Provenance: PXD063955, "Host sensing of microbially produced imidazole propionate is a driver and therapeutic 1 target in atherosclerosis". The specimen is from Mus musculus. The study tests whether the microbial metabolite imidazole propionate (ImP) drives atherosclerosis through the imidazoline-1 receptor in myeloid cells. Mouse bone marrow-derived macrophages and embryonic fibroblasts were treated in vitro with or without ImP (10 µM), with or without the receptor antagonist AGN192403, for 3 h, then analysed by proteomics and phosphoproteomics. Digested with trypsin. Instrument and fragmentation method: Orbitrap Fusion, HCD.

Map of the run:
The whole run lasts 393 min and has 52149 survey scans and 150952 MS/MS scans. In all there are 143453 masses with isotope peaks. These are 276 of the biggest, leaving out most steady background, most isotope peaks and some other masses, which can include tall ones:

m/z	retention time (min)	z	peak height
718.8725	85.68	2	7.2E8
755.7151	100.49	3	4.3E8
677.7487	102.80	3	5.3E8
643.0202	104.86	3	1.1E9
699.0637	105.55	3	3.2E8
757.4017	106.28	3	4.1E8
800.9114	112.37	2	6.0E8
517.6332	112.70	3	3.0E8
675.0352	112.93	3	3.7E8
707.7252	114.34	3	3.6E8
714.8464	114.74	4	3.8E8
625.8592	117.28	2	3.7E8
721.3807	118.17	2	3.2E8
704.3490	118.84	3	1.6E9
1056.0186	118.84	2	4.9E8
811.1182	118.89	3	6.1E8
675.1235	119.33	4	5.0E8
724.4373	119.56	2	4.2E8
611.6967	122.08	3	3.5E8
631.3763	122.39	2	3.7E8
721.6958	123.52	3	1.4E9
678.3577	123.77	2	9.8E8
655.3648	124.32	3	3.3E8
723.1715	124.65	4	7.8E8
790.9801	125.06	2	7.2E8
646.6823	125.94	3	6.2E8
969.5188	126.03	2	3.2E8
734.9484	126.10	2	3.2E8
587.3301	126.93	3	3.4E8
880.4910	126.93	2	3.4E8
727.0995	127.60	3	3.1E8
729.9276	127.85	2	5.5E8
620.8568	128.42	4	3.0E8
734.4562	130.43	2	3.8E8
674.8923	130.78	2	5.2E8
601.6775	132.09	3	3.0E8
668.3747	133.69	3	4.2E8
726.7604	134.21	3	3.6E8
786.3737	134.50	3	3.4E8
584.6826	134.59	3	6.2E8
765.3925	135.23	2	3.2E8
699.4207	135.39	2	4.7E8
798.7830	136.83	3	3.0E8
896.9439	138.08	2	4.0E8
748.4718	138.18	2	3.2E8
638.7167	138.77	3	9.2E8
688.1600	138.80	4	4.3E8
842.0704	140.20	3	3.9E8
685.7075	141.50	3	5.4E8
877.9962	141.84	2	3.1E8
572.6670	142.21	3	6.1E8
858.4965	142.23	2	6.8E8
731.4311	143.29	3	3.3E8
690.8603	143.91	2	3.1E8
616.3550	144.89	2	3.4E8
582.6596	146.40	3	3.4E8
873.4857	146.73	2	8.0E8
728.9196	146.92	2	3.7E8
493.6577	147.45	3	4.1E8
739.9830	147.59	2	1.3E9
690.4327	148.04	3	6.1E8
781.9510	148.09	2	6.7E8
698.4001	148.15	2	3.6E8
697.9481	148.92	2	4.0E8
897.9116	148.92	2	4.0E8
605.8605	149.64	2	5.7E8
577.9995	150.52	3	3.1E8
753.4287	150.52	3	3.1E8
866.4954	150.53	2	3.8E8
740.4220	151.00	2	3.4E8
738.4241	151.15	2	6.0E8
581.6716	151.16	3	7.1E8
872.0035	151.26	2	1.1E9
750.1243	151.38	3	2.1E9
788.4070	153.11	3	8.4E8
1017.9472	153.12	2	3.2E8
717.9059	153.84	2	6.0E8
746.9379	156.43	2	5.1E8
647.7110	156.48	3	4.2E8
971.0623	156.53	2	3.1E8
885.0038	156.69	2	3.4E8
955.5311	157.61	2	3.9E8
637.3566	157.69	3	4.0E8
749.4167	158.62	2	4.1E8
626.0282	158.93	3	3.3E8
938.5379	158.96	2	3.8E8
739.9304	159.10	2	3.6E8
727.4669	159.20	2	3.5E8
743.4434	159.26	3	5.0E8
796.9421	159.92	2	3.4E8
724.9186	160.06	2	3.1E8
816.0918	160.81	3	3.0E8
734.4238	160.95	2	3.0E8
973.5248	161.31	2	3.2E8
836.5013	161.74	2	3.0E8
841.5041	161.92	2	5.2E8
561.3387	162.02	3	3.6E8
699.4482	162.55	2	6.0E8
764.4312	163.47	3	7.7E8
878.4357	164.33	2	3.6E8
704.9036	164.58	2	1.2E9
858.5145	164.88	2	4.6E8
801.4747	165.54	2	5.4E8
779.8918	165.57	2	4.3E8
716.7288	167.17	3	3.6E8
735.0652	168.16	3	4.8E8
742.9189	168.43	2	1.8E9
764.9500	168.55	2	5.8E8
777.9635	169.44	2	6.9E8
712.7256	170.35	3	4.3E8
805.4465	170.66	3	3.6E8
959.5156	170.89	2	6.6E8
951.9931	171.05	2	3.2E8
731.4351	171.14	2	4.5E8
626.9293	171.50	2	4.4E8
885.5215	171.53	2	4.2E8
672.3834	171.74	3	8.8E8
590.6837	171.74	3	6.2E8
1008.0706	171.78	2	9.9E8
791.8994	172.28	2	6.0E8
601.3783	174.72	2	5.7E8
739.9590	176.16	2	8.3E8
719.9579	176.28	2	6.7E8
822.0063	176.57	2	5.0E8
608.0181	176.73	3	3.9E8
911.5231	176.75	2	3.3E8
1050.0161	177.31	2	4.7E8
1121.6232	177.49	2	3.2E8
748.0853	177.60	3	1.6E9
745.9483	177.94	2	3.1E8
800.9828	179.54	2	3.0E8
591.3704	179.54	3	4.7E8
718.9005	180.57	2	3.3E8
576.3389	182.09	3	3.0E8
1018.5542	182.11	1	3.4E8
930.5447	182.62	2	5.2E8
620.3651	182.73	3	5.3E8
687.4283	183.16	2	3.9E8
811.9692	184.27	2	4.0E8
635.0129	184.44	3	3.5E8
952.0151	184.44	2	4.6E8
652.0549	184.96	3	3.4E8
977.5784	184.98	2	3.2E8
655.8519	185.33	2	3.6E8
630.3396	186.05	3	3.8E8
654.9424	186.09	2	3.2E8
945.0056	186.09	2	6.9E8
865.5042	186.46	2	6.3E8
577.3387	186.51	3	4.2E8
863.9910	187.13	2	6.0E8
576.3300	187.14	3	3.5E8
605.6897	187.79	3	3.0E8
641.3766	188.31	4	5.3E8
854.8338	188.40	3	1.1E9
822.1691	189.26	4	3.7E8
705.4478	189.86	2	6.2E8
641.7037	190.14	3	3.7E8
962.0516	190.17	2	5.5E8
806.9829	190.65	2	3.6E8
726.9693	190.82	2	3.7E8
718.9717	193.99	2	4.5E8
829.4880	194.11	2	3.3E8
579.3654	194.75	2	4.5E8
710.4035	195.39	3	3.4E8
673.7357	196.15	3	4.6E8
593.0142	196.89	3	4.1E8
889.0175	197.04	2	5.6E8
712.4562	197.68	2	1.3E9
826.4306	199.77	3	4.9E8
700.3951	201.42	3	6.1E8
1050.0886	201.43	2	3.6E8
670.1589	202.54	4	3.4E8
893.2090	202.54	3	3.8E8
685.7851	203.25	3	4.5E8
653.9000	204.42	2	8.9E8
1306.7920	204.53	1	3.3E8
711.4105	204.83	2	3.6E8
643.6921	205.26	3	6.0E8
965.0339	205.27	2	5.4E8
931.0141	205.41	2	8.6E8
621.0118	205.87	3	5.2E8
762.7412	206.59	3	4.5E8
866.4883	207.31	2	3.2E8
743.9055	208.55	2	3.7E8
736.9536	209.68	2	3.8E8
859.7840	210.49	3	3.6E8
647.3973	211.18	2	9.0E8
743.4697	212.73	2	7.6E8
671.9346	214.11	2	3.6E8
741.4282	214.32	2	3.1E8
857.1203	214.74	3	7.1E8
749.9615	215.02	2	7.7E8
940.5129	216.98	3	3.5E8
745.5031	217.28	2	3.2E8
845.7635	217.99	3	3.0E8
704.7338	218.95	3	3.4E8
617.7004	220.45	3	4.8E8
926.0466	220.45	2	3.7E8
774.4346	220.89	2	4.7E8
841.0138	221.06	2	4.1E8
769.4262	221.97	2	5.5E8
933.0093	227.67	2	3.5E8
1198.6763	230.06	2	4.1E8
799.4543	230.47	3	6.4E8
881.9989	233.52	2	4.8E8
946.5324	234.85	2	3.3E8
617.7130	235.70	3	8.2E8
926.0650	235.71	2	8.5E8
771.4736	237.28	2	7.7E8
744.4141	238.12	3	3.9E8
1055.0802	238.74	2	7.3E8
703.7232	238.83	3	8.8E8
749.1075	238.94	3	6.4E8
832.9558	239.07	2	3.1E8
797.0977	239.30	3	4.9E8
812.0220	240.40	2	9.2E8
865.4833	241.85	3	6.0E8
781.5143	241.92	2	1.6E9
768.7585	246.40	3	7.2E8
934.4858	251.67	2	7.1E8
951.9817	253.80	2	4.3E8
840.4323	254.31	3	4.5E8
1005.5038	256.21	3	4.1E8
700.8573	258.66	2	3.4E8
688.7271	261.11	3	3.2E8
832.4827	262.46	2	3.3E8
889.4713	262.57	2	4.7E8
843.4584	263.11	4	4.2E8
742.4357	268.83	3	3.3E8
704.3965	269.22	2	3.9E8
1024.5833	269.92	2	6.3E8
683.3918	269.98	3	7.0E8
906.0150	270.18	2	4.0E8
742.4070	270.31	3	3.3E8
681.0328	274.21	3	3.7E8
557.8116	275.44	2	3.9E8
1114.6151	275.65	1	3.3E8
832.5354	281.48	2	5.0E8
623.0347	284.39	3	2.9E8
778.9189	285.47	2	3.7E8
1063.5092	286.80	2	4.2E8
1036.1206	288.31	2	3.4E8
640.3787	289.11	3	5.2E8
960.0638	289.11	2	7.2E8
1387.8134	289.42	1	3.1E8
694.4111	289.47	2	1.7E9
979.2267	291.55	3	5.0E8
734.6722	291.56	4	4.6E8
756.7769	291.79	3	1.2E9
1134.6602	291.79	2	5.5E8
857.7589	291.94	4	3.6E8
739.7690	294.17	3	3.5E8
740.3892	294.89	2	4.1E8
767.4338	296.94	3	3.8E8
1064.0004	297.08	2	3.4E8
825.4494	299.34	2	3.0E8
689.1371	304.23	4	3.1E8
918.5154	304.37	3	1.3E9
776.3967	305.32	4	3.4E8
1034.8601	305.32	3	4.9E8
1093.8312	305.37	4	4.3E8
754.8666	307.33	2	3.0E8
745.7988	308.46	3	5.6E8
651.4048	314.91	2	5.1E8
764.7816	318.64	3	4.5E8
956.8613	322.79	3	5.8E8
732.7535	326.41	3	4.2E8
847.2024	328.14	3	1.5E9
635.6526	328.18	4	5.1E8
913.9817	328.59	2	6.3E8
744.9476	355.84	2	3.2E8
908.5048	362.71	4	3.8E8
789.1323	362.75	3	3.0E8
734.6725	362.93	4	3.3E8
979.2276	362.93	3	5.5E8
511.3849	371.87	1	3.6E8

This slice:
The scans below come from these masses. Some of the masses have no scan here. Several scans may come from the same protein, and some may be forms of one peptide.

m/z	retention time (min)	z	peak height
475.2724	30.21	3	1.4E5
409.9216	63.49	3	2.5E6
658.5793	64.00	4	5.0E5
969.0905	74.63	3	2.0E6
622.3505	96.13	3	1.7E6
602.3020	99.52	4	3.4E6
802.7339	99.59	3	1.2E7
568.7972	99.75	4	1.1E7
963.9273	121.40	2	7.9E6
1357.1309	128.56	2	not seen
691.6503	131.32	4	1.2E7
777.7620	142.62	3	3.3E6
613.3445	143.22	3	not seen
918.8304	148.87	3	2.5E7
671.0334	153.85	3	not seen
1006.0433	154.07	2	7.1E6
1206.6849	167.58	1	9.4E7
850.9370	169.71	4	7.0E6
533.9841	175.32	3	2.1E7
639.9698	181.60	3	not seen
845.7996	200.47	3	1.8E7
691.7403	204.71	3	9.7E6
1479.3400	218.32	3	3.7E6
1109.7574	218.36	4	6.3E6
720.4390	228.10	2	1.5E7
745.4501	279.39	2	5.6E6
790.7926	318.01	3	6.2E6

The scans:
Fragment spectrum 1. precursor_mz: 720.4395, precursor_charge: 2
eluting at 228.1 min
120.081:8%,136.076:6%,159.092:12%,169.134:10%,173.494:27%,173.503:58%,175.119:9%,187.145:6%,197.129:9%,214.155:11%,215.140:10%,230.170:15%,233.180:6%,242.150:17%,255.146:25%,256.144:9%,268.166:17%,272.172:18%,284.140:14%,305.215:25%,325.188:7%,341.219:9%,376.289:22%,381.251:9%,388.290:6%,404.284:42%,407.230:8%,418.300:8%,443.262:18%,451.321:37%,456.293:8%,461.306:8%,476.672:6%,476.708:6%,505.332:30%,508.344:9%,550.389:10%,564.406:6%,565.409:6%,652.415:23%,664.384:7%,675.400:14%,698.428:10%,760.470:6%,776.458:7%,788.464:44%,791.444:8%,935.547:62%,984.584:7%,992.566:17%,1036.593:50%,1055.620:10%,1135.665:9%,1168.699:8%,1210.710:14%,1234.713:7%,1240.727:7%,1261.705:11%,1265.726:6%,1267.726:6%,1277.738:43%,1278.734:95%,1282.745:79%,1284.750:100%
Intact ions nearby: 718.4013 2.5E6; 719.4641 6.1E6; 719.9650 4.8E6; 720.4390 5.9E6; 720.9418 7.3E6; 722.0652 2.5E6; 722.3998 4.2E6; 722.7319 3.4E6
Assignments:
- y1, 175.119
- y2, 272.172
- y4, 456.293
- y6, 652.415
- y8, 935.547
- y9, 1036.593
- b1, 404.284
- b2, 505.332
- b4, 788.464
- b6, 984.584
- b7, 1055.620
- b8, 1168.699
- y2-NH3, 255.146
- a1, 376.289
- a4, 760.470
- internal PVA, 268.166
- internal PVAL, 381.251
- internal PWPVAL, 664.384
- immonium W, 159.092
- intact tag, 305.215
Peptide call: [TMTpro]-VTPWPVALPR
ID confidence: 99%
From: Fibulin-2 (Fbln2, P37889)

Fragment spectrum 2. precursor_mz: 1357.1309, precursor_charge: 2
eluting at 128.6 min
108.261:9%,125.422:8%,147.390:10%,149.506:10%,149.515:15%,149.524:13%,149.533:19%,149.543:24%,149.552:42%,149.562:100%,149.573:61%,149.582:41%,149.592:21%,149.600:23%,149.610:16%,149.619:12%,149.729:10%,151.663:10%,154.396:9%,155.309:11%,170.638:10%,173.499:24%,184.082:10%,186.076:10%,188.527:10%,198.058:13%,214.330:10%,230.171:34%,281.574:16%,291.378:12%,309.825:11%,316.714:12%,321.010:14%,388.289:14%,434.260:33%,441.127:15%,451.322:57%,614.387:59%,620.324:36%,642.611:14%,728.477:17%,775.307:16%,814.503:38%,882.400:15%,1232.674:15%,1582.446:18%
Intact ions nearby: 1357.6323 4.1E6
Assignments:
- y1, 451.322
- y2, 614.387
- y4, 814.503
- b1, 434.260
- b3, 620.324
Peptide call: [TMTpro]-EGETC[Carbamidomethyl]GAEDNDTC[Carbamidomethyl]GVSLYK[TMTpro]
ID confidence: 90%
From: Fibulin-2 (Fbln2, P37889)

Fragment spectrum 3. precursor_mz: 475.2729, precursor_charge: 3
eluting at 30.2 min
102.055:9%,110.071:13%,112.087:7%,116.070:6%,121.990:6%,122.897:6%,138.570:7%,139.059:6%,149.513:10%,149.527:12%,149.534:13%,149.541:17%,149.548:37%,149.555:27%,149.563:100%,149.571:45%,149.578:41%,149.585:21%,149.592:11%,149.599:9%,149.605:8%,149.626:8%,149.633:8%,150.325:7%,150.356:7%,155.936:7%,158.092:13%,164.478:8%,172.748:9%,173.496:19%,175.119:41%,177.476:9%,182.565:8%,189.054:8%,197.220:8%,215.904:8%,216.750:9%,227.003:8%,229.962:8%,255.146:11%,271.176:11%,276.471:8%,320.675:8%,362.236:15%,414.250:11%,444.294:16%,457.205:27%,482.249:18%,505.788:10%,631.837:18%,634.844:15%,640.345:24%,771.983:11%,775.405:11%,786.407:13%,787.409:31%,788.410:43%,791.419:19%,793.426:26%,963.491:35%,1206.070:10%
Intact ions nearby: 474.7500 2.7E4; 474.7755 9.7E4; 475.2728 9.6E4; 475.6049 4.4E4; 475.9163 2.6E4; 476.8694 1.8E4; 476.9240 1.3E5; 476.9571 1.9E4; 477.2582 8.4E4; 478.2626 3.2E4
Assignments:
- y1, 175.119
- y4, 414.250
- y6, 640.345
- y6(2+), 320.675
- y9, 963.491
- y9(2+), 482.249
- b6(2+), 505.788
- y1-NH3, 158.092
- y2-NH3, 255.146
- b2-NH3(2+), 271.176
- immonium E, 102.055
- immonium R-NH3, 112.087
Peptide call: [TMTpro]-RPPEPEAAPR
ID confidence: 40%
From: Fibulin-2 (Fbln2, P37889), if the peptide is right

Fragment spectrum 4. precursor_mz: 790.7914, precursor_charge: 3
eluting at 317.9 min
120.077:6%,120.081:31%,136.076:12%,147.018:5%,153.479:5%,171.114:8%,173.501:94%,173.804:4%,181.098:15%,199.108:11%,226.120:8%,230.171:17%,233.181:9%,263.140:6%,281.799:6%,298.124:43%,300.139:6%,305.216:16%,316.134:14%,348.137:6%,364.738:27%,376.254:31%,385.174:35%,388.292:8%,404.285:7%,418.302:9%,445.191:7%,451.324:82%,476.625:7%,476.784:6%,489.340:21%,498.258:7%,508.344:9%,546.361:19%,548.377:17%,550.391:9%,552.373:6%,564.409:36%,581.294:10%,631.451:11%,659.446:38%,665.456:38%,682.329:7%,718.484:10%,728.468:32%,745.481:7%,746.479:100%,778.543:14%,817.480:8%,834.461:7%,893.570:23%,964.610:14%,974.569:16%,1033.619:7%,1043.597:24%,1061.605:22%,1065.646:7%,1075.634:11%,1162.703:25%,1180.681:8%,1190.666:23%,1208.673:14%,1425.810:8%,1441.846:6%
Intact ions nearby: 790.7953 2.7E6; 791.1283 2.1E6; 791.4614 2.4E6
Assignments:
- y1, 451.324
- y2, 564.409
- y3, 665.456
- y4, 778.543
- y5, 893.570
- y6, 964.610
- y7, 1065.646
- y8, 1162.703
- b1, 376.254
- b2, 489.340
- b3, 546.361
- b4, 659.446
- b5, 746.479
- b7, 974.569
- b8, 1061.605
- b9, 1208.673
- b5-H2O, 728.468
- b8-H2O, 1043.597
- b9-H2O, 1190.666
- a4, 631.451
- a5, 718.484
- a9, 1180.681
- internal IG, 171.114
- internal PT-H2O, 181.098
- internal PT, 199.108
- internal SPM-H2O, 298.124
- internal SPM, 316.134
- internal PTAD, 385.174
- internal PTADL, 498.258
- immonium F, 120.081
- intact tag, 305.216
Peptide call: [TMTpro]-AIGLSPMSFPTADLTLK[TMTpro]
ID confidence: 99%
From: Protein PRRC2B (Prrc2b, Q7TPM1)

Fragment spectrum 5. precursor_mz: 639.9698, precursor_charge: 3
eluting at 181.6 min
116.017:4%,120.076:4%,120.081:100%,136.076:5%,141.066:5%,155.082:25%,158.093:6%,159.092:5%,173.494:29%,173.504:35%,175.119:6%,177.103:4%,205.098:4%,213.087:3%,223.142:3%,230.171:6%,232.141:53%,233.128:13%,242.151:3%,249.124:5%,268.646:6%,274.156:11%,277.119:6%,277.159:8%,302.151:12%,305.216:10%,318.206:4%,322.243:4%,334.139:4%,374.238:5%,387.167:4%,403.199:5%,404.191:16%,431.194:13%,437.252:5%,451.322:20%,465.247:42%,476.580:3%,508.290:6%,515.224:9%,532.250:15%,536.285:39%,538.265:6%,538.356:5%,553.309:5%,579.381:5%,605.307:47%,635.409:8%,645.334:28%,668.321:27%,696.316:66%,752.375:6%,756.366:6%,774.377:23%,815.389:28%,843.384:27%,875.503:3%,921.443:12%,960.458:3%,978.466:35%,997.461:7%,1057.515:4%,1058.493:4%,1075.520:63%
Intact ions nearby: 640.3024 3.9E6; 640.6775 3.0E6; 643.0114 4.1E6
Assignments:
- y1, 175.119
- y2, 232.141
- y4, 404.191
- y5, 532.250
- y6, 645.334
- y7, 774.377
- y8, 921.443
- y9, 978.466
- y10, 1075.520
- y10(2+), 538.265
- b1, 465.247
- b2, 536.285
- b3, 696.316
- b4, 843.384
- b6, 997.461
- y1-NH3, 158.093
- y4-NH3, 387.167
- y5-NH3, 515.224
- y7-H2O, 756.366
- y9-H2O, 960.458
- y10-H2O, 1057.515
- y10-NH3, 1058.493
- a1, 437.252
- a2, 508.290
- a3, 668.321
- a4, 815.389
- internal PG, 155.082
- internal GF-CO, 177.103
- internal GF, 205.098
- internal LQ, 242.151
- internal FE-CO, 249.124
- internal FE, 277.119
- internal FPG, 302.151
- internal GFE, 334.139
- internal PGFE, 431.194
- immonium F, 120.081
- intact tag, 305.216
Peptide call: [TMTpro]-C[Carbamidomethyl]AC[Carbamidomethyl]FPGFELQGDGR
ID confidence: 99%
From: Fibulin-2 (Fbln2, P37889)

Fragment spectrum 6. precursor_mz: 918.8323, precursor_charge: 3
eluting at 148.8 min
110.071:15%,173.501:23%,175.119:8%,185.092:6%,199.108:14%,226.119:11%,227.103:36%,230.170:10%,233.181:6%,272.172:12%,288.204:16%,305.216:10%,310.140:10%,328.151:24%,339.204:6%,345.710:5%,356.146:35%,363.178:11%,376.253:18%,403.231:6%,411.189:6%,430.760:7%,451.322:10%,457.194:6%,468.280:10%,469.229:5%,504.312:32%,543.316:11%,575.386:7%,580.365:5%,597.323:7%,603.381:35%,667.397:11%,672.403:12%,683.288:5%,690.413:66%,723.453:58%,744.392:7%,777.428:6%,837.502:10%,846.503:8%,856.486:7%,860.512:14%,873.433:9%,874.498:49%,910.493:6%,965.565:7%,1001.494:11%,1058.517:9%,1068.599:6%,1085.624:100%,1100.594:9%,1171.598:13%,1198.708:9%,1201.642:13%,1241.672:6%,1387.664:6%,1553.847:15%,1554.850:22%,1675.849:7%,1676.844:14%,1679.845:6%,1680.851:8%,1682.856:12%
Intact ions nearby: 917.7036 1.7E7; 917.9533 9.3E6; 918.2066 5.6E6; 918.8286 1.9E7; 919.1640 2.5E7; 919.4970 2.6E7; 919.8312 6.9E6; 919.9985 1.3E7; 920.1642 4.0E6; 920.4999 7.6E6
Assignments:
- y1, 175.119
- y2, 272.172
- y6, 723.453
- y7, 860.512
- y7(2+), 430.760
- y9, 1085.624
- y9(2+), 543.316
- y10, 1198.708
- y13, 1553.847
- y13(2+), 777.428
- b1, 376.253
- b2, 504.312
- b3, 603.381
- b4, 690.413
- b6, 874.498
- b8, 1100.594
- b9, 1201.642
- y9-NH3, 1068.599
- b4-H2O, 672.403
- b6-H2O, 856.486
- a3, 575.386
- a6, 846.503
- internal SP, 185.092
- internal TP, 199.108
- internal PQ, 226.119
- internal PE, 227.103
- internal PET-H2O, 310.140
- internal PET, 328.151
- internal IPQ, 339.204
- internal PEE, 356.146
- internal PQH, 363.178
- internal PSPE, 411.189
- internal ETPE, 457.194
- internal PEEI, 469.229
- internal PETPEE, 683.288
- immonium H, 110.071
- intact tag, 305.216
- y13+i, 1554.850
Peptide call: [TMTpro]-AQVSPSPETPEEIPQHPQLLPR
ID confidence: 99%
From: Fibulin-2 (Fbln2, P37889)

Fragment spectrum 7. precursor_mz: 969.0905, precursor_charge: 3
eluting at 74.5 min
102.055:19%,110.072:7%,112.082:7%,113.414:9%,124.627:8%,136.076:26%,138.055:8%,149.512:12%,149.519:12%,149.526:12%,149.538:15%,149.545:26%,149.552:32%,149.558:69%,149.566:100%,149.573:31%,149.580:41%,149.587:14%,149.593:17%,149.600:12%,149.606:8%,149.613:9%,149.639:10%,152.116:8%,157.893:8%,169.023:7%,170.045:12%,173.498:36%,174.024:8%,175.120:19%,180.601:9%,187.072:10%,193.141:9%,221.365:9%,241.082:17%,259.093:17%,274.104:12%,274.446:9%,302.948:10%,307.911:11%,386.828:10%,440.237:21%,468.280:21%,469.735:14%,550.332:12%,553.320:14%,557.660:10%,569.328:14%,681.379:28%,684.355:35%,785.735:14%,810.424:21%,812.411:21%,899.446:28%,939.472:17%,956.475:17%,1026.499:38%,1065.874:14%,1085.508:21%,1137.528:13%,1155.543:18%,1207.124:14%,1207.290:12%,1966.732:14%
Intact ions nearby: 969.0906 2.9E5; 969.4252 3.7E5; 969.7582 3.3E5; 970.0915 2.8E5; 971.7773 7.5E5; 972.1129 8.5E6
Assignments:
- y1, 175.120
- y3, 440.237
- y4, 553.320
- y5, 681.379
- y6, 810.424
- y7, 939.472
- y8, 1026.499
- y9, 1155.543
- b1, 468.280
- b2, 569.328
- b3, 684.355
- b4, 812.411
- b5, 899.446
- b6, 956.475
- b7, 1085.508
- y9-H2O, 1137.528
- internal SGE, 274.104
- immonium E, 102.055
- immonium H, 110.072
- immonium Y, 136.076
Peptide call: [TMTpro]-YTDQSGEEEEDYESEEQLQHR
ID confidence: 99%
From: Ubiquinone biosynthesis protein COQ9, mitochondrial (Coq9, Q8K1Z0)

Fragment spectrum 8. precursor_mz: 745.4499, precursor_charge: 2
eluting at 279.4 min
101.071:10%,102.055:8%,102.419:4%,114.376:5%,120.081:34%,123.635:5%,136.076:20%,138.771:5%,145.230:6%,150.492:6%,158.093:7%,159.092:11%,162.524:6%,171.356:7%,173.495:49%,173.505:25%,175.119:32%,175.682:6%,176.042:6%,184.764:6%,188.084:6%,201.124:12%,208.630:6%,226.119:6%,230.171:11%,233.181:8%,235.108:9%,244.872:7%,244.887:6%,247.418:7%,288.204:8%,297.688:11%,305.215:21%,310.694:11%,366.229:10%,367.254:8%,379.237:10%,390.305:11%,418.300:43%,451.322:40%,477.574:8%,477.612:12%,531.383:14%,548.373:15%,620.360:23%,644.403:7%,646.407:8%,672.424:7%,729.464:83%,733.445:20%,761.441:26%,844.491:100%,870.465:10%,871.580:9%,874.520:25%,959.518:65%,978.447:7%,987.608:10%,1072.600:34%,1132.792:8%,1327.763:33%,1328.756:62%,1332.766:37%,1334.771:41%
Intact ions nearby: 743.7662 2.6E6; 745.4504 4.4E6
Assignments:
- y1, 175.119
- y2, 288.204
- y6, 729.464
- y7, 844.491
- y8, 959.518
- y9, 1072.600
- b1, 418.300
- b2, 531.383
- b3, 646.407
- b4, 761.441
- b5, 874.520
- b6, 987.608
- y1-NH3, 158.093
- a1, 390.305
- a4, 733.445
- immonium Q, 101.071
- intact tag, 305.215
Peptide call: [TMTpro]-IIN[Deamidated]DLLQSLR
ID confidence: 99%
From: Far upstream element-binding protein 2 (Khsrp, Q3U0V1)

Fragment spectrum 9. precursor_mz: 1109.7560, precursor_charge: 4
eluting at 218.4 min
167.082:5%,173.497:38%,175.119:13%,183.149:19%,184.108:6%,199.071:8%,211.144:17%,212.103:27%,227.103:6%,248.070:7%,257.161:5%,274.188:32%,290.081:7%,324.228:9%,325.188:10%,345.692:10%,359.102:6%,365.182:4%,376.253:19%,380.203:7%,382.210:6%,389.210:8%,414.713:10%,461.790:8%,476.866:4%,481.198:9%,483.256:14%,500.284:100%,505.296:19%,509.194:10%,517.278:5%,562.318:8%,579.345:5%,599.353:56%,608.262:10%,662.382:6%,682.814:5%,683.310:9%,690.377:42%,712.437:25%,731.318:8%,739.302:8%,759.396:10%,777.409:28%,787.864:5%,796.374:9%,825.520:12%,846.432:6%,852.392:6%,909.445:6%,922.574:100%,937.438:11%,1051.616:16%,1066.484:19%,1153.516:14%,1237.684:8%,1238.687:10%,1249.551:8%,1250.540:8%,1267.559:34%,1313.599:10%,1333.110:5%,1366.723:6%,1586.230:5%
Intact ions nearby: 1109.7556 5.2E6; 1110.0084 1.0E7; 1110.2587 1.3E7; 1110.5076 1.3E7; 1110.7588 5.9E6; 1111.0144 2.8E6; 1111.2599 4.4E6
Assignments:
- y1, 175.119
- y2, 274.188
- y4, 500.284
- y5, 599.353
- y6, 712.437
- y7, 825.520
- y8, 922.574
- y8(2+), 461.790
- y9, 1051.616
- y11, 1237.684
- y12, 1366.723
- y32(3+), 1249.551
- b1, 376.253
- b2, 505.296
- b3, 562.318
- b4, 690.377
- b5, 777.409
- b6, 937.438
- b7, 1066.484
- b8, 1153.516
- b9, 1267.559
- y2-NH3, 257.161
- y4-NH3, 483.256
- b5-H2O, 759.396
- b9-NH3, 1250.540
- a4, 662.382
- a6, 909.445
- internal PL-CO, 183.149
- internal NP-CO, 184.108
- internal PL, 211.144
- internal NP, 212.103
- internal EP, 227.103
- internal SC[Carbamidomethyl], 248.070
- internal C[Carbamidomethyl]E, 290.081
- internal PLI, 324.228
- internal PNL, 325.188
- internal PNLG, 382.210
- internal PC[Carbamidomethyl]NH, 509.194
- internal PC[Carbamidomethyl]NHV, 608.262
- internal PC[Carbamidomethyl]NHVM, 739.302
- y11+i, 1238.687
Peptide call: [TMTpro]-AEGQSC[Carbamidomethyl]ESNPNLGYPC[Carbamidomethyl]NHVMLSC[Carbamidomethyl]C[Carbamidomethyl]EGEEPLIVPEVR
ID confidence: 99%
From: Fibulin-2 (Fbln2, P37889)

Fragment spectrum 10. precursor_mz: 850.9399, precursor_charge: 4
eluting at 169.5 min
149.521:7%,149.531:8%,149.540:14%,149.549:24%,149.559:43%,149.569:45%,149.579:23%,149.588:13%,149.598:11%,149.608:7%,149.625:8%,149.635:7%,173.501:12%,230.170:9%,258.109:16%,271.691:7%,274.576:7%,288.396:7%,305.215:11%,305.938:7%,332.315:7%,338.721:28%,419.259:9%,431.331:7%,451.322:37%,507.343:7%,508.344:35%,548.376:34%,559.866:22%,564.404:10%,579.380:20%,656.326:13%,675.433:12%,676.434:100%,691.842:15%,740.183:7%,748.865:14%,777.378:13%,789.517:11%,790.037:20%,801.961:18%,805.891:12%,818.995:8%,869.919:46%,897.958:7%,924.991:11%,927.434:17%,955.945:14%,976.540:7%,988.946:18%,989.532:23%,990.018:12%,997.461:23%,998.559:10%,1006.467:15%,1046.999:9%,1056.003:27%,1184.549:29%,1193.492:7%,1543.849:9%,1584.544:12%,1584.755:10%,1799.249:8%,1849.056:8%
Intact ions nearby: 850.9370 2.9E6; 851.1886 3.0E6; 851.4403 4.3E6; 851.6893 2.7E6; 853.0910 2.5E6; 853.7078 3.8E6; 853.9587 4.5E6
Assignments:
- y1, 451.322
- y2, 508.344
- y3, 579.380
- y4, 676.434
- y4(2+), 338.721
- y5, 789.517
- b2, 419.259
- b10(2+), 656.326
- b11(2+), 691.842
- b12(2+), 748.865
- b13(2+), 777.378
- b14(2+), 805.891
- b15(2+), 869.919
- b16(2+), 927.434
- b17(2+), 955.945
- b18(2+), 1006.467
- b19(2+), 1056.003
- b21(2+), 1184.549
- b18-H2O(2+), 997.461
- b19-H2O(2+), 1046.999
- internal QE, 258.109
- intact tag, 305.215
Peptide call: [TMTpro]-GGPPGQFHDNANGGQN[Deamidated]GTVQEIMIPAGK[TMTpro]
ID confidence: 98%
From: Far upstream element-binding protein 2 (Khsrp, Q3U0V1)

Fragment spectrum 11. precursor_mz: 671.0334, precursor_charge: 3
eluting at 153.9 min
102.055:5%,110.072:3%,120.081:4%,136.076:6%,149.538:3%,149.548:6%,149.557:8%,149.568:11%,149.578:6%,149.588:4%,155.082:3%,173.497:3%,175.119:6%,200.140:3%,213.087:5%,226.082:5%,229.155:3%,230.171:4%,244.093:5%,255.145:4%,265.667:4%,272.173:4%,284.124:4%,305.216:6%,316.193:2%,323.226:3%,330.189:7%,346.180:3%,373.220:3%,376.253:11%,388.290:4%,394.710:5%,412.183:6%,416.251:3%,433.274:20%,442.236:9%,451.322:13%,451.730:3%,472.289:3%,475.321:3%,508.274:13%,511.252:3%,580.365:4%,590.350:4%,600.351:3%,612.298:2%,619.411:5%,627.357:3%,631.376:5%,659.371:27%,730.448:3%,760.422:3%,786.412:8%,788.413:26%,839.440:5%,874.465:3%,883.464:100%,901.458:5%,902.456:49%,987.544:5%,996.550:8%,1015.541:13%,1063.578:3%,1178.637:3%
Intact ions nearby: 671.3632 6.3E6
Assignments:
- y1, 175.119
- y2, 272.173
- y3, 373.220
- y4, 472.289
- y5, 600.351
- y7, 786.412
- y8, 883.464
- y8(2+), 442.236
- y9, 996.550
- b1, 376.253
- b2, 433.274
- b4, 659.371
- b5, 788.413
- b6, 902.456
- b7, 1015.541
- y2-NH3, 255.145
- a4, 631.376
- a5, 760.422
- a6, 874.465
- a7, 987.544
- internal GP, 155.082
- internal PD, 213.087
- internal EN-H2O, 226.082
- internal EN, 244.093
- internal GPE, 284.124
- internal PDAQ, 412.183
- internal PDAQV, 511.252
- internal PDAQVT, 612.298
- immonium E, 102.055
- intact tag, 305.216
Peptide call: [TMTpro]-AGPEENLIPDAQVTPR
ID confidence: 99%
From: Fibulin-2 (Fbln2, P37889)

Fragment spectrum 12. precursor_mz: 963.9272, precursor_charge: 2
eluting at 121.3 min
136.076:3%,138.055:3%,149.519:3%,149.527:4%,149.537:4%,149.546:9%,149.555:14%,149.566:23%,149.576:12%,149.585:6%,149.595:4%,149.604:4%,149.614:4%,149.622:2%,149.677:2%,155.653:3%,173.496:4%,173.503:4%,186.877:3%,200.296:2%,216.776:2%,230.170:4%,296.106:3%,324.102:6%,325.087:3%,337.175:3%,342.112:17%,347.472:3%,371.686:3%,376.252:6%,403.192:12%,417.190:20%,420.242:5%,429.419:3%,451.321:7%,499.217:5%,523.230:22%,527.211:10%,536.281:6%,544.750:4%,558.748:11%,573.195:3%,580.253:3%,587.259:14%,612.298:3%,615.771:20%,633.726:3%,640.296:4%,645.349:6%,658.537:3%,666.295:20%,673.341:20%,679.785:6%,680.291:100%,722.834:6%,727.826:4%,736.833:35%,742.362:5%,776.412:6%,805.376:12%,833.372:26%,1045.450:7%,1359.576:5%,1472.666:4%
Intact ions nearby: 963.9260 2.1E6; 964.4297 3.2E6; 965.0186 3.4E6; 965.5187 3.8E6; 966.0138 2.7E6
Assignments:
- y2, 342.112
- b1, 376.252
- b2, 536.281
- b3, 673.341
- b4, 833.372
- b6, 1045.450
- b7(2+), 558.748
- b8(2+), 587.259
- b9(2+), 615.771
- b10, 1359.576
- b10(2+), 680.291
- b11, 1472.666
- b11(2+), 736.833
- y2-H2O, 324.102
- b11-H2O(2+), 727.826
- a3, 645.349
- a4, 805.376
- internal PDAGGE, 527.211
- immonium Y, 136.076
Peptide call: [TMTpro]-AC[Carbamidomethyl]HC[Carbamidomethyl]PDAGGELIC[Carbamidomethyl]Y
ID confidence: 99%
From: Fibulin-2 (Fbln2, P37889)

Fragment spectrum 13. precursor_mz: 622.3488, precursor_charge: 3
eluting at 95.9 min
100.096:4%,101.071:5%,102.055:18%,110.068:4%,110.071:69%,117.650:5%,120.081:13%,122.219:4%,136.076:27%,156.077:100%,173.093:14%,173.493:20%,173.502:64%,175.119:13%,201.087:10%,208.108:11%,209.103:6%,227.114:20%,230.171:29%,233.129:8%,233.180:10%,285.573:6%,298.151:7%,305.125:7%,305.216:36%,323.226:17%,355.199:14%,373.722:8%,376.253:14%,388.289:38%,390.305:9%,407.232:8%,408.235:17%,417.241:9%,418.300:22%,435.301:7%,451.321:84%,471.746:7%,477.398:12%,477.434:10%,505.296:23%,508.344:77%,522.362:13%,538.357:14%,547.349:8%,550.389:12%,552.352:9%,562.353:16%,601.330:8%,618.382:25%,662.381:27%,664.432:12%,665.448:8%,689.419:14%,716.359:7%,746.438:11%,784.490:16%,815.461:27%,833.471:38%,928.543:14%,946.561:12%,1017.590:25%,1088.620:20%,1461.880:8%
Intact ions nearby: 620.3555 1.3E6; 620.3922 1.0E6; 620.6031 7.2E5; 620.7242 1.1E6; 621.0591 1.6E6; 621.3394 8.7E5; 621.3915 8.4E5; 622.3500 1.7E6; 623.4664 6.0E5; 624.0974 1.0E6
Assignments: none
Peptide call: none found

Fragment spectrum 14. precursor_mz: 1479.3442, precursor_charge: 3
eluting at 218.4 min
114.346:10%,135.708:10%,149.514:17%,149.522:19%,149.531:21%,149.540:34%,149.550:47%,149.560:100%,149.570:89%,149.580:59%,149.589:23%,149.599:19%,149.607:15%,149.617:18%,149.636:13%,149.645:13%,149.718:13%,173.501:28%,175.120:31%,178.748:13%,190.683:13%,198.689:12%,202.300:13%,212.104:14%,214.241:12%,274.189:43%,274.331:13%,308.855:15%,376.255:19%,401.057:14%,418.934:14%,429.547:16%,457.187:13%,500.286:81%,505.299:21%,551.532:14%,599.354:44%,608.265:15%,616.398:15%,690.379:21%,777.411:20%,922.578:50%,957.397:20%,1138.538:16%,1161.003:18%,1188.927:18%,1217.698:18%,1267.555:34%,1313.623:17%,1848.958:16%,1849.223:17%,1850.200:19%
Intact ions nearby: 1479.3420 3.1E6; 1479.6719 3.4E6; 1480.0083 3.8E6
The same neutral mass as scan 9, at another charge and at about the same time. Shared peaks include scan 9's b4, b5, b9, y1, y2, y4, y5 and y8.
Assignments:
- y1, 175.120
- y2, 274.189
- y4, 500.286
- y5, 599.354
- y8, 922.578
- b1, 376.255
- b2, 505.299
- b4, 690.379
- b5, 777.411
- b9, 1267.555
- internal PC[Carbamidomethyl]NHV, 608.265
Peptide call: [TMTpro]-AEGQSC[Carbamidomethyl]ESNPNLGYPC[Carbamidomethyl]NHVMLSC[Carbamidomethyl]C[Carbamidomethyl]EGEEPLIVPEVR
ID confidence: 90%
From: Fibulin-2 (Fbln2, P37889)

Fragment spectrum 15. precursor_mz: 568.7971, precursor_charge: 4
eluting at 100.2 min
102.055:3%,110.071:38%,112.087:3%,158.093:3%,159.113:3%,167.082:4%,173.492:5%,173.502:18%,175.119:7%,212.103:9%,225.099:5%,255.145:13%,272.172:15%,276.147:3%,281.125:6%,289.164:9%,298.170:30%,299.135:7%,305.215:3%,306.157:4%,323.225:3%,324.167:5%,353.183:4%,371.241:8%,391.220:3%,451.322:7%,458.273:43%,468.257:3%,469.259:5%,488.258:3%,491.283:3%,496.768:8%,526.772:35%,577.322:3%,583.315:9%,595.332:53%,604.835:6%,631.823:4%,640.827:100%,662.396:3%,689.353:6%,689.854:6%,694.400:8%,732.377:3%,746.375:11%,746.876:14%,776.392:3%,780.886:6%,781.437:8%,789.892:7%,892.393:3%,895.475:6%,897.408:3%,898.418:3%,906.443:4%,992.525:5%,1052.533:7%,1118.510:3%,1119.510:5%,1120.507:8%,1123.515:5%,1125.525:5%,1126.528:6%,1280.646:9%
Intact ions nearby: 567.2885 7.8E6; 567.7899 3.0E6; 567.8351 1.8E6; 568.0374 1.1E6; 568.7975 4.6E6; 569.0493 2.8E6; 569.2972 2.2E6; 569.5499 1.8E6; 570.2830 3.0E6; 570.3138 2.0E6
Assignments:
- y1, 175.119
- y2, 272.172
- y3, 371.241
- y4, 458.273
- y5, 595.332
- y5(2+), 298.170
- y6, 694.400
- y7, 781.437
- y7(2+), 391.220
- y8, 895.475
- y9, 992.525
- y9(2+), 496.768
- b5(2+), 469.259
- b6, 1052.533
- b6(2+), 526.772
- b7(2+), 583.315
- b8, 1280.646
- b8(2+), 640.827
- b9(2+), 689.353
- b10(2+), 746.375
- b11(2+), 789.892
- y1-NH3, 158.093
- y2-NH3, 255.145
- y5-H2O, 577.322
- y5-H2O(2+), 289.164
- y9-NH3(2+), 488.258
- b3-NH3, 662.396
- b8-H2O(2+), 631.823
- b11-H2O(2+), 780.886
- internal PN, 212.103
- internal HS, 225.099
- internal PNS-H2O, 281.125
- internal PNS, 299.135
- internal SVH-H2O, 306.157
- internal SVH, 324.167
- immonium E, 102.055
- immonium H, 110.071
- immonium R-NH3, 112.087
- intact tag, 305.215
- b9(2+)+i, 689.854
- b10(2+)+i, 746.876
Peptide call: [TMTpro]-FRAEEDIDPNSVHSVPR
ID confidence: 99%
From: Fibulin-2 (Fbln2, P37889)

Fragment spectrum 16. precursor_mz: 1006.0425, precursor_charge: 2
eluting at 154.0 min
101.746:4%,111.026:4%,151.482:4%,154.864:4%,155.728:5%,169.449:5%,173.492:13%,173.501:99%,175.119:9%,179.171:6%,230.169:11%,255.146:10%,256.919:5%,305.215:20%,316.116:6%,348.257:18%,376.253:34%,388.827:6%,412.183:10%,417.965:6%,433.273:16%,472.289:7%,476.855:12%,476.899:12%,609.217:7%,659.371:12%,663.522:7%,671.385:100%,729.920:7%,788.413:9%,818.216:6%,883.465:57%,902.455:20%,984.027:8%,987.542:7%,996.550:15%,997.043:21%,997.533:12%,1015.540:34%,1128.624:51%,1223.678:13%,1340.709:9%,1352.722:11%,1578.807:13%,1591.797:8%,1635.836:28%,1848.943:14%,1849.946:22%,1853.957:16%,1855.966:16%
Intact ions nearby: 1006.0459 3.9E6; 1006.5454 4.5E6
Same neutral mass as scan 11, in a different charge state and at about the same time. Recurring here: scan 11's b4, b5, b6, b7, y1, y4, y8 and y9.
Assignments:
- y1, 175.119
- y4, 472.289
- y6, 671.385
- y8, 883.465
- y9, 996.550
- y11, 1223.678
- y12, 1352.722
- y14, 1578.807
- y15, 1635.836
- b1, 376.253
- b2, 433.273
- b4, 659.371
- b5, 788.413
- b6, 902.455
- b7, 1015.540
- b8, 1128.624
- b10, 1340.709
- y2-NH3, 255.146
- a1, 348.257
- a7, 987.542
- parent-H2O(2+), 997.043
- parent-NH3(2+), 997.533
- internal PDAQ, 412.183
- intact tag, 305.215
Peptide call: [TMTpro]-AGPEENLIPDAQVTPR
ID confidence: 99%
From: Fibulin-2 (Fbln2, P37889)

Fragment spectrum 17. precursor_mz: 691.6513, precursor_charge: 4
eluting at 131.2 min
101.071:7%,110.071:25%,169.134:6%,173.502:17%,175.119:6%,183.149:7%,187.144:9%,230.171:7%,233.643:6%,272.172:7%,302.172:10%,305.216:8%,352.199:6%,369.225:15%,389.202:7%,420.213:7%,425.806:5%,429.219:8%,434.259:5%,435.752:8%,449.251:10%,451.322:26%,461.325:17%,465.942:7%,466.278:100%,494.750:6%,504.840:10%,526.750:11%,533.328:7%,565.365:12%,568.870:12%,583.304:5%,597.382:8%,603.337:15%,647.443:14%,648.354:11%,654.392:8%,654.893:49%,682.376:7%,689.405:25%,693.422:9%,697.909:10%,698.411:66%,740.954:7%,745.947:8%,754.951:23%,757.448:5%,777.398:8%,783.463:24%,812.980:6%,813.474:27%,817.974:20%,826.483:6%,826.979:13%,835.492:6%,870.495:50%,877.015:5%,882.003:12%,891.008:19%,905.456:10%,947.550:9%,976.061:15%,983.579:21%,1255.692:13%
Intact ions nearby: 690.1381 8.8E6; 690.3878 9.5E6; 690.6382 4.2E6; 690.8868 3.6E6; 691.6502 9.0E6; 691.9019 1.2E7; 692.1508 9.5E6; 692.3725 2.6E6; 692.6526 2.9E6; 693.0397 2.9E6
Assignments:
- y1, 175.119
- y2, 272.172
- y3, 369.225
- y4, 466.278
- y4(2+), 233.643
- y5, 603.337
- y5(2+), 302.172
- y7, 813.474
- y8, 870.495
- y8(2+), 435.752
- y9, 983.579
- y12, 1255.692
- b2(2+), 425.806
- b3(2+), 461.325
- b4(2+), 504.840
- b5(2+), 568.870
- b6(2+), 597.382
- b7(2+), 654.893
- b8(2+), 698.411
- b9(2+), 754.951
- b10(2+), 783.463
- b11(2+), 826.979
- b12(2+), 891.008
- b13(2+), 947.550
- b14(2+), 976.061
- y3-NH3, 352.199
- y4-NH3, 449.251
- b8-H2O(2+), 689.405
- b9-H2O(2+), 745.947
- b11-H2O(2+), 817.974
- b12-H2O(2+), 882.003
- immonium Q, 101.071
- immonium H, 110.071
- intact tag, 305.216
Peptide call: [TMTpro]-K[TMTpro]LASQGDSIGSQLGPIHPPPR
ID confidence: 99%
From: Far upstream element-binding protein 2 (Khsrp, Q3U0V1)

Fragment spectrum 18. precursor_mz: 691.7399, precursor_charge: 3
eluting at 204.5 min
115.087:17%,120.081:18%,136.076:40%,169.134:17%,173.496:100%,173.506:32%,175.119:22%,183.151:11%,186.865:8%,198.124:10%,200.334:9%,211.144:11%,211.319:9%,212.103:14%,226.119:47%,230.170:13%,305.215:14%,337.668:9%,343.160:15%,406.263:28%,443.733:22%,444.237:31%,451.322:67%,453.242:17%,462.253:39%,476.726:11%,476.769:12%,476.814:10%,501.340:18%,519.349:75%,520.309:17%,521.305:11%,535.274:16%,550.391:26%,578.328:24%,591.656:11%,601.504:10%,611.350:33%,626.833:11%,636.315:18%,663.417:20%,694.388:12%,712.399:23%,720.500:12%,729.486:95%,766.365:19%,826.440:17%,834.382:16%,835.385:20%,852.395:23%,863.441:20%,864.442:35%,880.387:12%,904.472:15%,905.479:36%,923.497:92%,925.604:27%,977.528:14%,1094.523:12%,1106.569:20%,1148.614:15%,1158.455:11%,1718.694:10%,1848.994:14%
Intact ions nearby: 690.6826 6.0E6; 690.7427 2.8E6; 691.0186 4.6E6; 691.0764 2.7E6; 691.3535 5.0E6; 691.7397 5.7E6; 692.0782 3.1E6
Assignments:
- y1, 451.322
- y2, 611.350
- y3, 712.399
- y4, 826.440
- y5, 923.497
- y5(2+), 462.253
- y7, 1148.614
- b1, 406.263
- b2, 519.349
- b4, 729.486
- b6, 925.604
- y3-H2O, 694.388
- y5-H2O, 905.479
- y5-H2O(2+), 453.242
- b2-H2O, 501.340
- intact tag, 305.215
Peptide call: [TMTpro]-TIPLPVPQPNTC[Carbamidomethyl]K[TMTpro]
ID confidence: 99%
From: Fibulin-2 (Fbln2, P37889)

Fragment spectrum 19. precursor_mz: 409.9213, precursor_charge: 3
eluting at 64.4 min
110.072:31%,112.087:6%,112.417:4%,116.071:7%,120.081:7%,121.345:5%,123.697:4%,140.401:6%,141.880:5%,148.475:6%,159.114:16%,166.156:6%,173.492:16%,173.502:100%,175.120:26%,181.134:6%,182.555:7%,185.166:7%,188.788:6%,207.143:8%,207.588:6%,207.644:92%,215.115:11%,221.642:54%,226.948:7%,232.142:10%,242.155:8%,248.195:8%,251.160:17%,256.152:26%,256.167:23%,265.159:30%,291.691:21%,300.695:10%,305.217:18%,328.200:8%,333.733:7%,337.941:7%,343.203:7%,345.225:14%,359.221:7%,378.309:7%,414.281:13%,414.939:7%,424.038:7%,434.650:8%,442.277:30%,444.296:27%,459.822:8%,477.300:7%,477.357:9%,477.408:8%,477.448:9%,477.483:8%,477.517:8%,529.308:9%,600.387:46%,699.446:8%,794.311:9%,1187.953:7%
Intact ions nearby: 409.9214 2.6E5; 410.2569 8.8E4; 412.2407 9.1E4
Assignments:
- y1, 175.120
- y2, 232.142
- y3, 345.225
- y4, 444.296
- y6, 600.387
- y6(2+), 300.695
- b1, 442.277
- b1(2+), 221.642
- b2, 529.308
- b2(2+), 265.159
- b4(2+), 343.203
- y2-NH3, 215.115
- y3-NH3, 328.200
- b2-H2O(2+), 256.152
- a1, 414.281
- internal VGV, 256.167
- immonium H, 110.072
- immonium R-NH3, 112.087
- intact tag, 305.217
Peptide call: [TMTpro]-HSVGVVIGR
ID confidence: 99%
From: Far upstream element-binding protein 2 (Khsrp, Q3U0V1)

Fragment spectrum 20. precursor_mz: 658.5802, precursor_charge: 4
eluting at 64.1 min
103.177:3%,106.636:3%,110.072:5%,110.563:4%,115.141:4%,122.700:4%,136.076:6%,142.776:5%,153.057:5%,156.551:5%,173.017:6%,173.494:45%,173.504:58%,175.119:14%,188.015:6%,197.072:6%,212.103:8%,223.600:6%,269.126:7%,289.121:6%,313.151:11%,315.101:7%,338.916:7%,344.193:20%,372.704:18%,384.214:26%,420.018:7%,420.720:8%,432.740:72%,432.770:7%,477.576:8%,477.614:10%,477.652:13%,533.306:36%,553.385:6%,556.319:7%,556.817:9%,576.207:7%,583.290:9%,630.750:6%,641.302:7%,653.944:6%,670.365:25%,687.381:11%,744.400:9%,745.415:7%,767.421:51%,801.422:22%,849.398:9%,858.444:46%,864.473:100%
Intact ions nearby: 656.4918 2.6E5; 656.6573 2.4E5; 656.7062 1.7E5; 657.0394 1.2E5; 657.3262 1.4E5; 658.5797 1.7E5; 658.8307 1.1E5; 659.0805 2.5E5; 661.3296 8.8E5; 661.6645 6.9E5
Assignments:
- y1, 175.119
- y6, 556.319
- y8, 670.365
- y9, 767.421
- y9(2+), 384.214
- y10, 864.473
- y10(2+), 432.740
- b4, 533.306
- b6, 687.381
- b7, 744.400
- b8, 801.422
- b9, 858.444
- internal GGP, 212.103
- internal GGGP, 269.126
- internal PSQ, 313.151
Peptide call: [TMTpro]-GGGGPGGGGPGGGGASGGPSQPPGGGGPGIR
ID confidence: 90%
From: Far upstream element-binding protein 2 (Khsrp, Q3U0V1)

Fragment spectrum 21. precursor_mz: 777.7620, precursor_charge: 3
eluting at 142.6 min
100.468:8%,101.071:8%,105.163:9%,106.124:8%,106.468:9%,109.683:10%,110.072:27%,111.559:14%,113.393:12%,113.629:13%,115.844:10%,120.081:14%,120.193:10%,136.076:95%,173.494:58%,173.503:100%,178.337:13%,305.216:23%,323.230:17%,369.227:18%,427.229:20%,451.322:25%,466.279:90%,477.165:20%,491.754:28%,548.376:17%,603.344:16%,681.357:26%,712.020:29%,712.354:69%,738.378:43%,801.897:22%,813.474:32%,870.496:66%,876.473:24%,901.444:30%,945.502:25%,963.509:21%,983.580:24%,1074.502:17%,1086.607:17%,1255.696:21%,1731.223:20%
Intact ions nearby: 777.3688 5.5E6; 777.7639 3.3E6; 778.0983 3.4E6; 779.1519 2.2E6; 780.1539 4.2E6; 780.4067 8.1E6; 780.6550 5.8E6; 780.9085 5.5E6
Against scan 17, the neutral mass is about 432.31 Da lighter. Shared peaks include that scan's y3, y4, y7, y8, y9 and y12.
Assignments:
- y3, 369.227
- y4, 466.279
- y7, 813.474
- y8, 870.496
- y9, 983.580
- y12, 1255.696
- b6, 876.473
- b7, 963.509
- b7-H2O, 945.502
- a3, 548.376
- immonium Q, 101.071
- immonium H, 110.072
- intact tag, 305.216
Peptide call: [TMTpro]-LASQGDSIGSQLGPIHPPPR
ID confidence: 90%
From: Far upstream element-binding protein 2 (Khsrp, Q3U0V1)

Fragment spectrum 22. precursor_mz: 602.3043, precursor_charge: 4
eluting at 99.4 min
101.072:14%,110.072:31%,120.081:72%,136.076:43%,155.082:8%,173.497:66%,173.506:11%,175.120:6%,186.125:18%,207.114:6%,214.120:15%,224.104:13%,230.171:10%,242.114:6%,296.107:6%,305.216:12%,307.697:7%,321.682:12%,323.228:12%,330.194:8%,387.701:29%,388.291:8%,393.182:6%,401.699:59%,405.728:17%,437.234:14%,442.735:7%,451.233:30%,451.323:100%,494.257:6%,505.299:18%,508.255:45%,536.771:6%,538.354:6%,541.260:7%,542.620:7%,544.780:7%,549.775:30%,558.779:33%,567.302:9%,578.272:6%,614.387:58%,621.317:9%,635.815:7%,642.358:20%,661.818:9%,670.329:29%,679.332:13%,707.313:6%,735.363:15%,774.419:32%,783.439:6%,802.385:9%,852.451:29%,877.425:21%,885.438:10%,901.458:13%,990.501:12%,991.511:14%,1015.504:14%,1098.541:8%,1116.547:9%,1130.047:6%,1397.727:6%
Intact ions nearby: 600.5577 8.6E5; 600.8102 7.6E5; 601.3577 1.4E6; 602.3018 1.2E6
Assignments:
- y1, 451.323
- y2, 614.387
- y2(2+), 307.697
- y3, 774.419
- b2, 505.299
- b3, 642.358
- b3(2+), 321.682
- b4, 802.385
- b4(2+), 401.699
- b5, 901.458
- b5(2+), 451.233
- b6, 1015.504
- b6(2+), 508.255
- b7, 1116.547
- b7(2+), 558.779
- b9(2+), 635.815
- b10(2+), 679.332
- b7-H2O, 1098.541
- b7-H2O(2+), 549.775
- b10-H2O(2+), 670.329
- internal PG, 155.082
- internal VN-CO, 186.125
- internal VN, 214.120
- internal PGS-H2O, 224.104
- internal PGS, 242.114
- immonium Q, 101.072
- immonium H, 110.072
- immonium F, 120.081
- immonium Y, 136.076
- intact tag, 305.216
Peptide call: [TMTpro]-AEHC[Carbamidomethyl]VNTPGSFQC[Carbamidomethyl]YK[TMTpro]
ID confidence: 99%
From: Fibulin-2 (Fbln2, P37889)

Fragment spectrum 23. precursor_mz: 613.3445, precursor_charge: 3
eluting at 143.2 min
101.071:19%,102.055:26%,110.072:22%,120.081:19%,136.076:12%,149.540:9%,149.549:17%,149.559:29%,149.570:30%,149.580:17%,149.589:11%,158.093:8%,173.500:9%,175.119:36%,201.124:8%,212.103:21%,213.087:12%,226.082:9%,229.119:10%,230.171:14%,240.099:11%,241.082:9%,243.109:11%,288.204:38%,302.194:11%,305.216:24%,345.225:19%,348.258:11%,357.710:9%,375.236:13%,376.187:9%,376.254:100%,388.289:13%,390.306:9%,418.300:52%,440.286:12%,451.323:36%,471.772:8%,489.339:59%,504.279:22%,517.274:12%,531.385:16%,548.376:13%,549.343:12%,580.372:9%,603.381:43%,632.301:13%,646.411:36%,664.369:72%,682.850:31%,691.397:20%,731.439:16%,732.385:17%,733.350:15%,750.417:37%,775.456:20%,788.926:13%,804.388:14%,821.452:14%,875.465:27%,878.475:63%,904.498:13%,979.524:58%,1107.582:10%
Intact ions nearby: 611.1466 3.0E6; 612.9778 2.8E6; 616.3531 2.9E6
Assignments:
- y1, 175.119
- y3, 375.236
- y4, 504.279
- y6, 750.417
- y7, 821.452
- y8, 878.475
- y9, 979.524
- y10, 1107.582
- b1, 376.254
- b2, 489.339
- b3, 603.381
- b4, 731.439
- y1-NH3, 158.093
- a1, 348.258
- internal FVE, 376.187
- immonium Q, 101.071
- immonium E, 102.055
- immonium F, 120.081
- intact tag, 305.216
Peptide call: [TMTpro]-AINQQTGAFVEISR
ID confidence: 99%
From: Far upstream element-binding protein 2 (Khsrp, Q3U0V1)
Probably mixed in: [TMTpro]-LLDEEEATDNDLR/3 at m/z 612.98, with y2 288.204, y4 517.274, b2 531.385, y5 632.301, b3 646.411, y6 733.350, b4 775.456, y7 804.388, b5 904.498

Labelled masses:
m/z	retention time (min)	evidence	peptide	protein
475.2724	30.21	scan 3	[TMTpro]-RPPEPEAAPR (only a guess)	Fbln2, if the peptide is right
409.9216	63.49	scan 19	[TMTpro]-HSVGVVIGR	Khsrp
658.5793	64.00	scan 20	[TMTpro]-GGGGPGGGGPGGGGASGGPSQPPGGGGPGIR	Khsrp
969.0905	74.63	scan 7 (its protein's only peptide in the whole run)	[TMTpro]-YTDQSGEEEEDYESEEQLQHR	Coq9 (rests on one peptide)
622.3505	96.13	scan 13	not assigned	-
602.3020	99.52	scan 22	[TMTpro]-AEHC[Carbamidomethyl]VNTPGSFQC[Carbamidomethyl]YK[TMTpro]	Fbln2
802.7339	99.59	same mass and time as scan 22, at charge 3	[TMTpro]-AEHC[Carbamidomethyl]VNTPGSFQC[Carbamidomethyl]YK[TMTpro]	Fbln2
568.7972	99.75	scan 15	[TMTpro]-FRAEEDIDPNSVHSVPR	Fbln2
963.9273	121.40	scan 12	[TMTpro]-AC[Carbamidomethyl]HC[Carbamidomethyl]PDAGGELIC[Carbamidomethyl]Y	Fbln2
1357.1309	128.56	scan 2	[TMTpro]-EGETC[Carbamidomethyl]GAEDNDTC[Carbamidomethyl]GVSLYK[TMTpro]	Fbln2
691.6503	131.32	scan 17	[TMTpro]-K[TMTpro]LASQGDSIGSQLGPIHPPPR	Khsrp
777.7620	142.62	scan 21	[TMTpro]-LASQGDSIGSQLGPIHPPPR	Khsrp
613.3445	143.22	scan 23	[TMTpro]-AINQQTGAFVEISR	Khsrp
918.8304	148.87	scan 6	[TMTpro]-AQVSPSPETPEEIPQHPQLLPR	Fbln2
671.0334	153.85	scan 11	[TMTpro]-AGPEENLIPDAQVTPR	Fbln2
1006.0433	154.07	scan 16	[TMTpro]-AGPEENLIPDAQVTPR	Fbln2
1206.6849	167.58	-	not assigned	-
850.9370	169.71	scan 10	[TMTpro]-GGPPGQFHDNANGGQN[Deamidated]GTVQEIMIPAGK[TMTpro]	Khsrp
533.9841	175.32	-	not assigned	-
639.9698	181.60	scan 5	[TMTpro]-C[Carbamidomethyl]AC[Carbamidomethyl]FPGFELQGDGR	Fbln2
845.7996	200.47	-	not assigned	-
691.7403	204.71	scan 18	[TMTpro]-TIPLPVPQPNTC[Carbamidomethyl]K[TMTpro]	Fbln2
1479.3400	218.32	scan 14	[TMTpro]-AEGQSC[Carbamidomethyl]ESNPNLGYPC[Carbamidomethyl]NHVMLSC[Carbamidomethyl]C[Carbamidomethyl]EGEEPLIVPEVR	Fbln2
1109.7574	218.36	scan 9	[TMTpro]-AEGQSC[Carbamidomethyl]ESNPNLGYPC[Carbamidomethyl]NHVMLSC[Carbamidomethyl]C[Carbamidomethyl]EGEEPLIVPEVR	Fbln2
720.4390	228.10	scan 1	[TMTpro]-VTPWPVALPR	Fbln2
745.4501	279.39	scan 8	[TMTpro]-IIN[Deamidated]DLLQSLR	Khsrp
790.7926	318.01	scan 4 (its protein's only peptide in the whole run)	[TMTpro]-AIGLSPMSFPTADLTLK[TMTpro]	Prrc2b (rests on one peptide)

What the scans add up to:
- Scans 1, 2, 5, 6, 9, 11, 12, 14, 15, 16, 18 and 22: 10 peptides of Fibulin-2 (Fbln2, P37889). These scans cover residues 158-171, 238-247, 320-335, 383-421, 488-506, 520-555, 619-632, 662-674 and 770-784 of its 1221 residues. Scan 3 may belong here too.
- Scans 8, 10, 17, 19, 20, 21 and 23: 7 peptides of Far upstream element-binding protein 2 (Khsrp, Q3U0V1). These scans cover residues 41-71, 123-143, 218-245, 333-341, 386-395 and 450-463 of its 748 residues.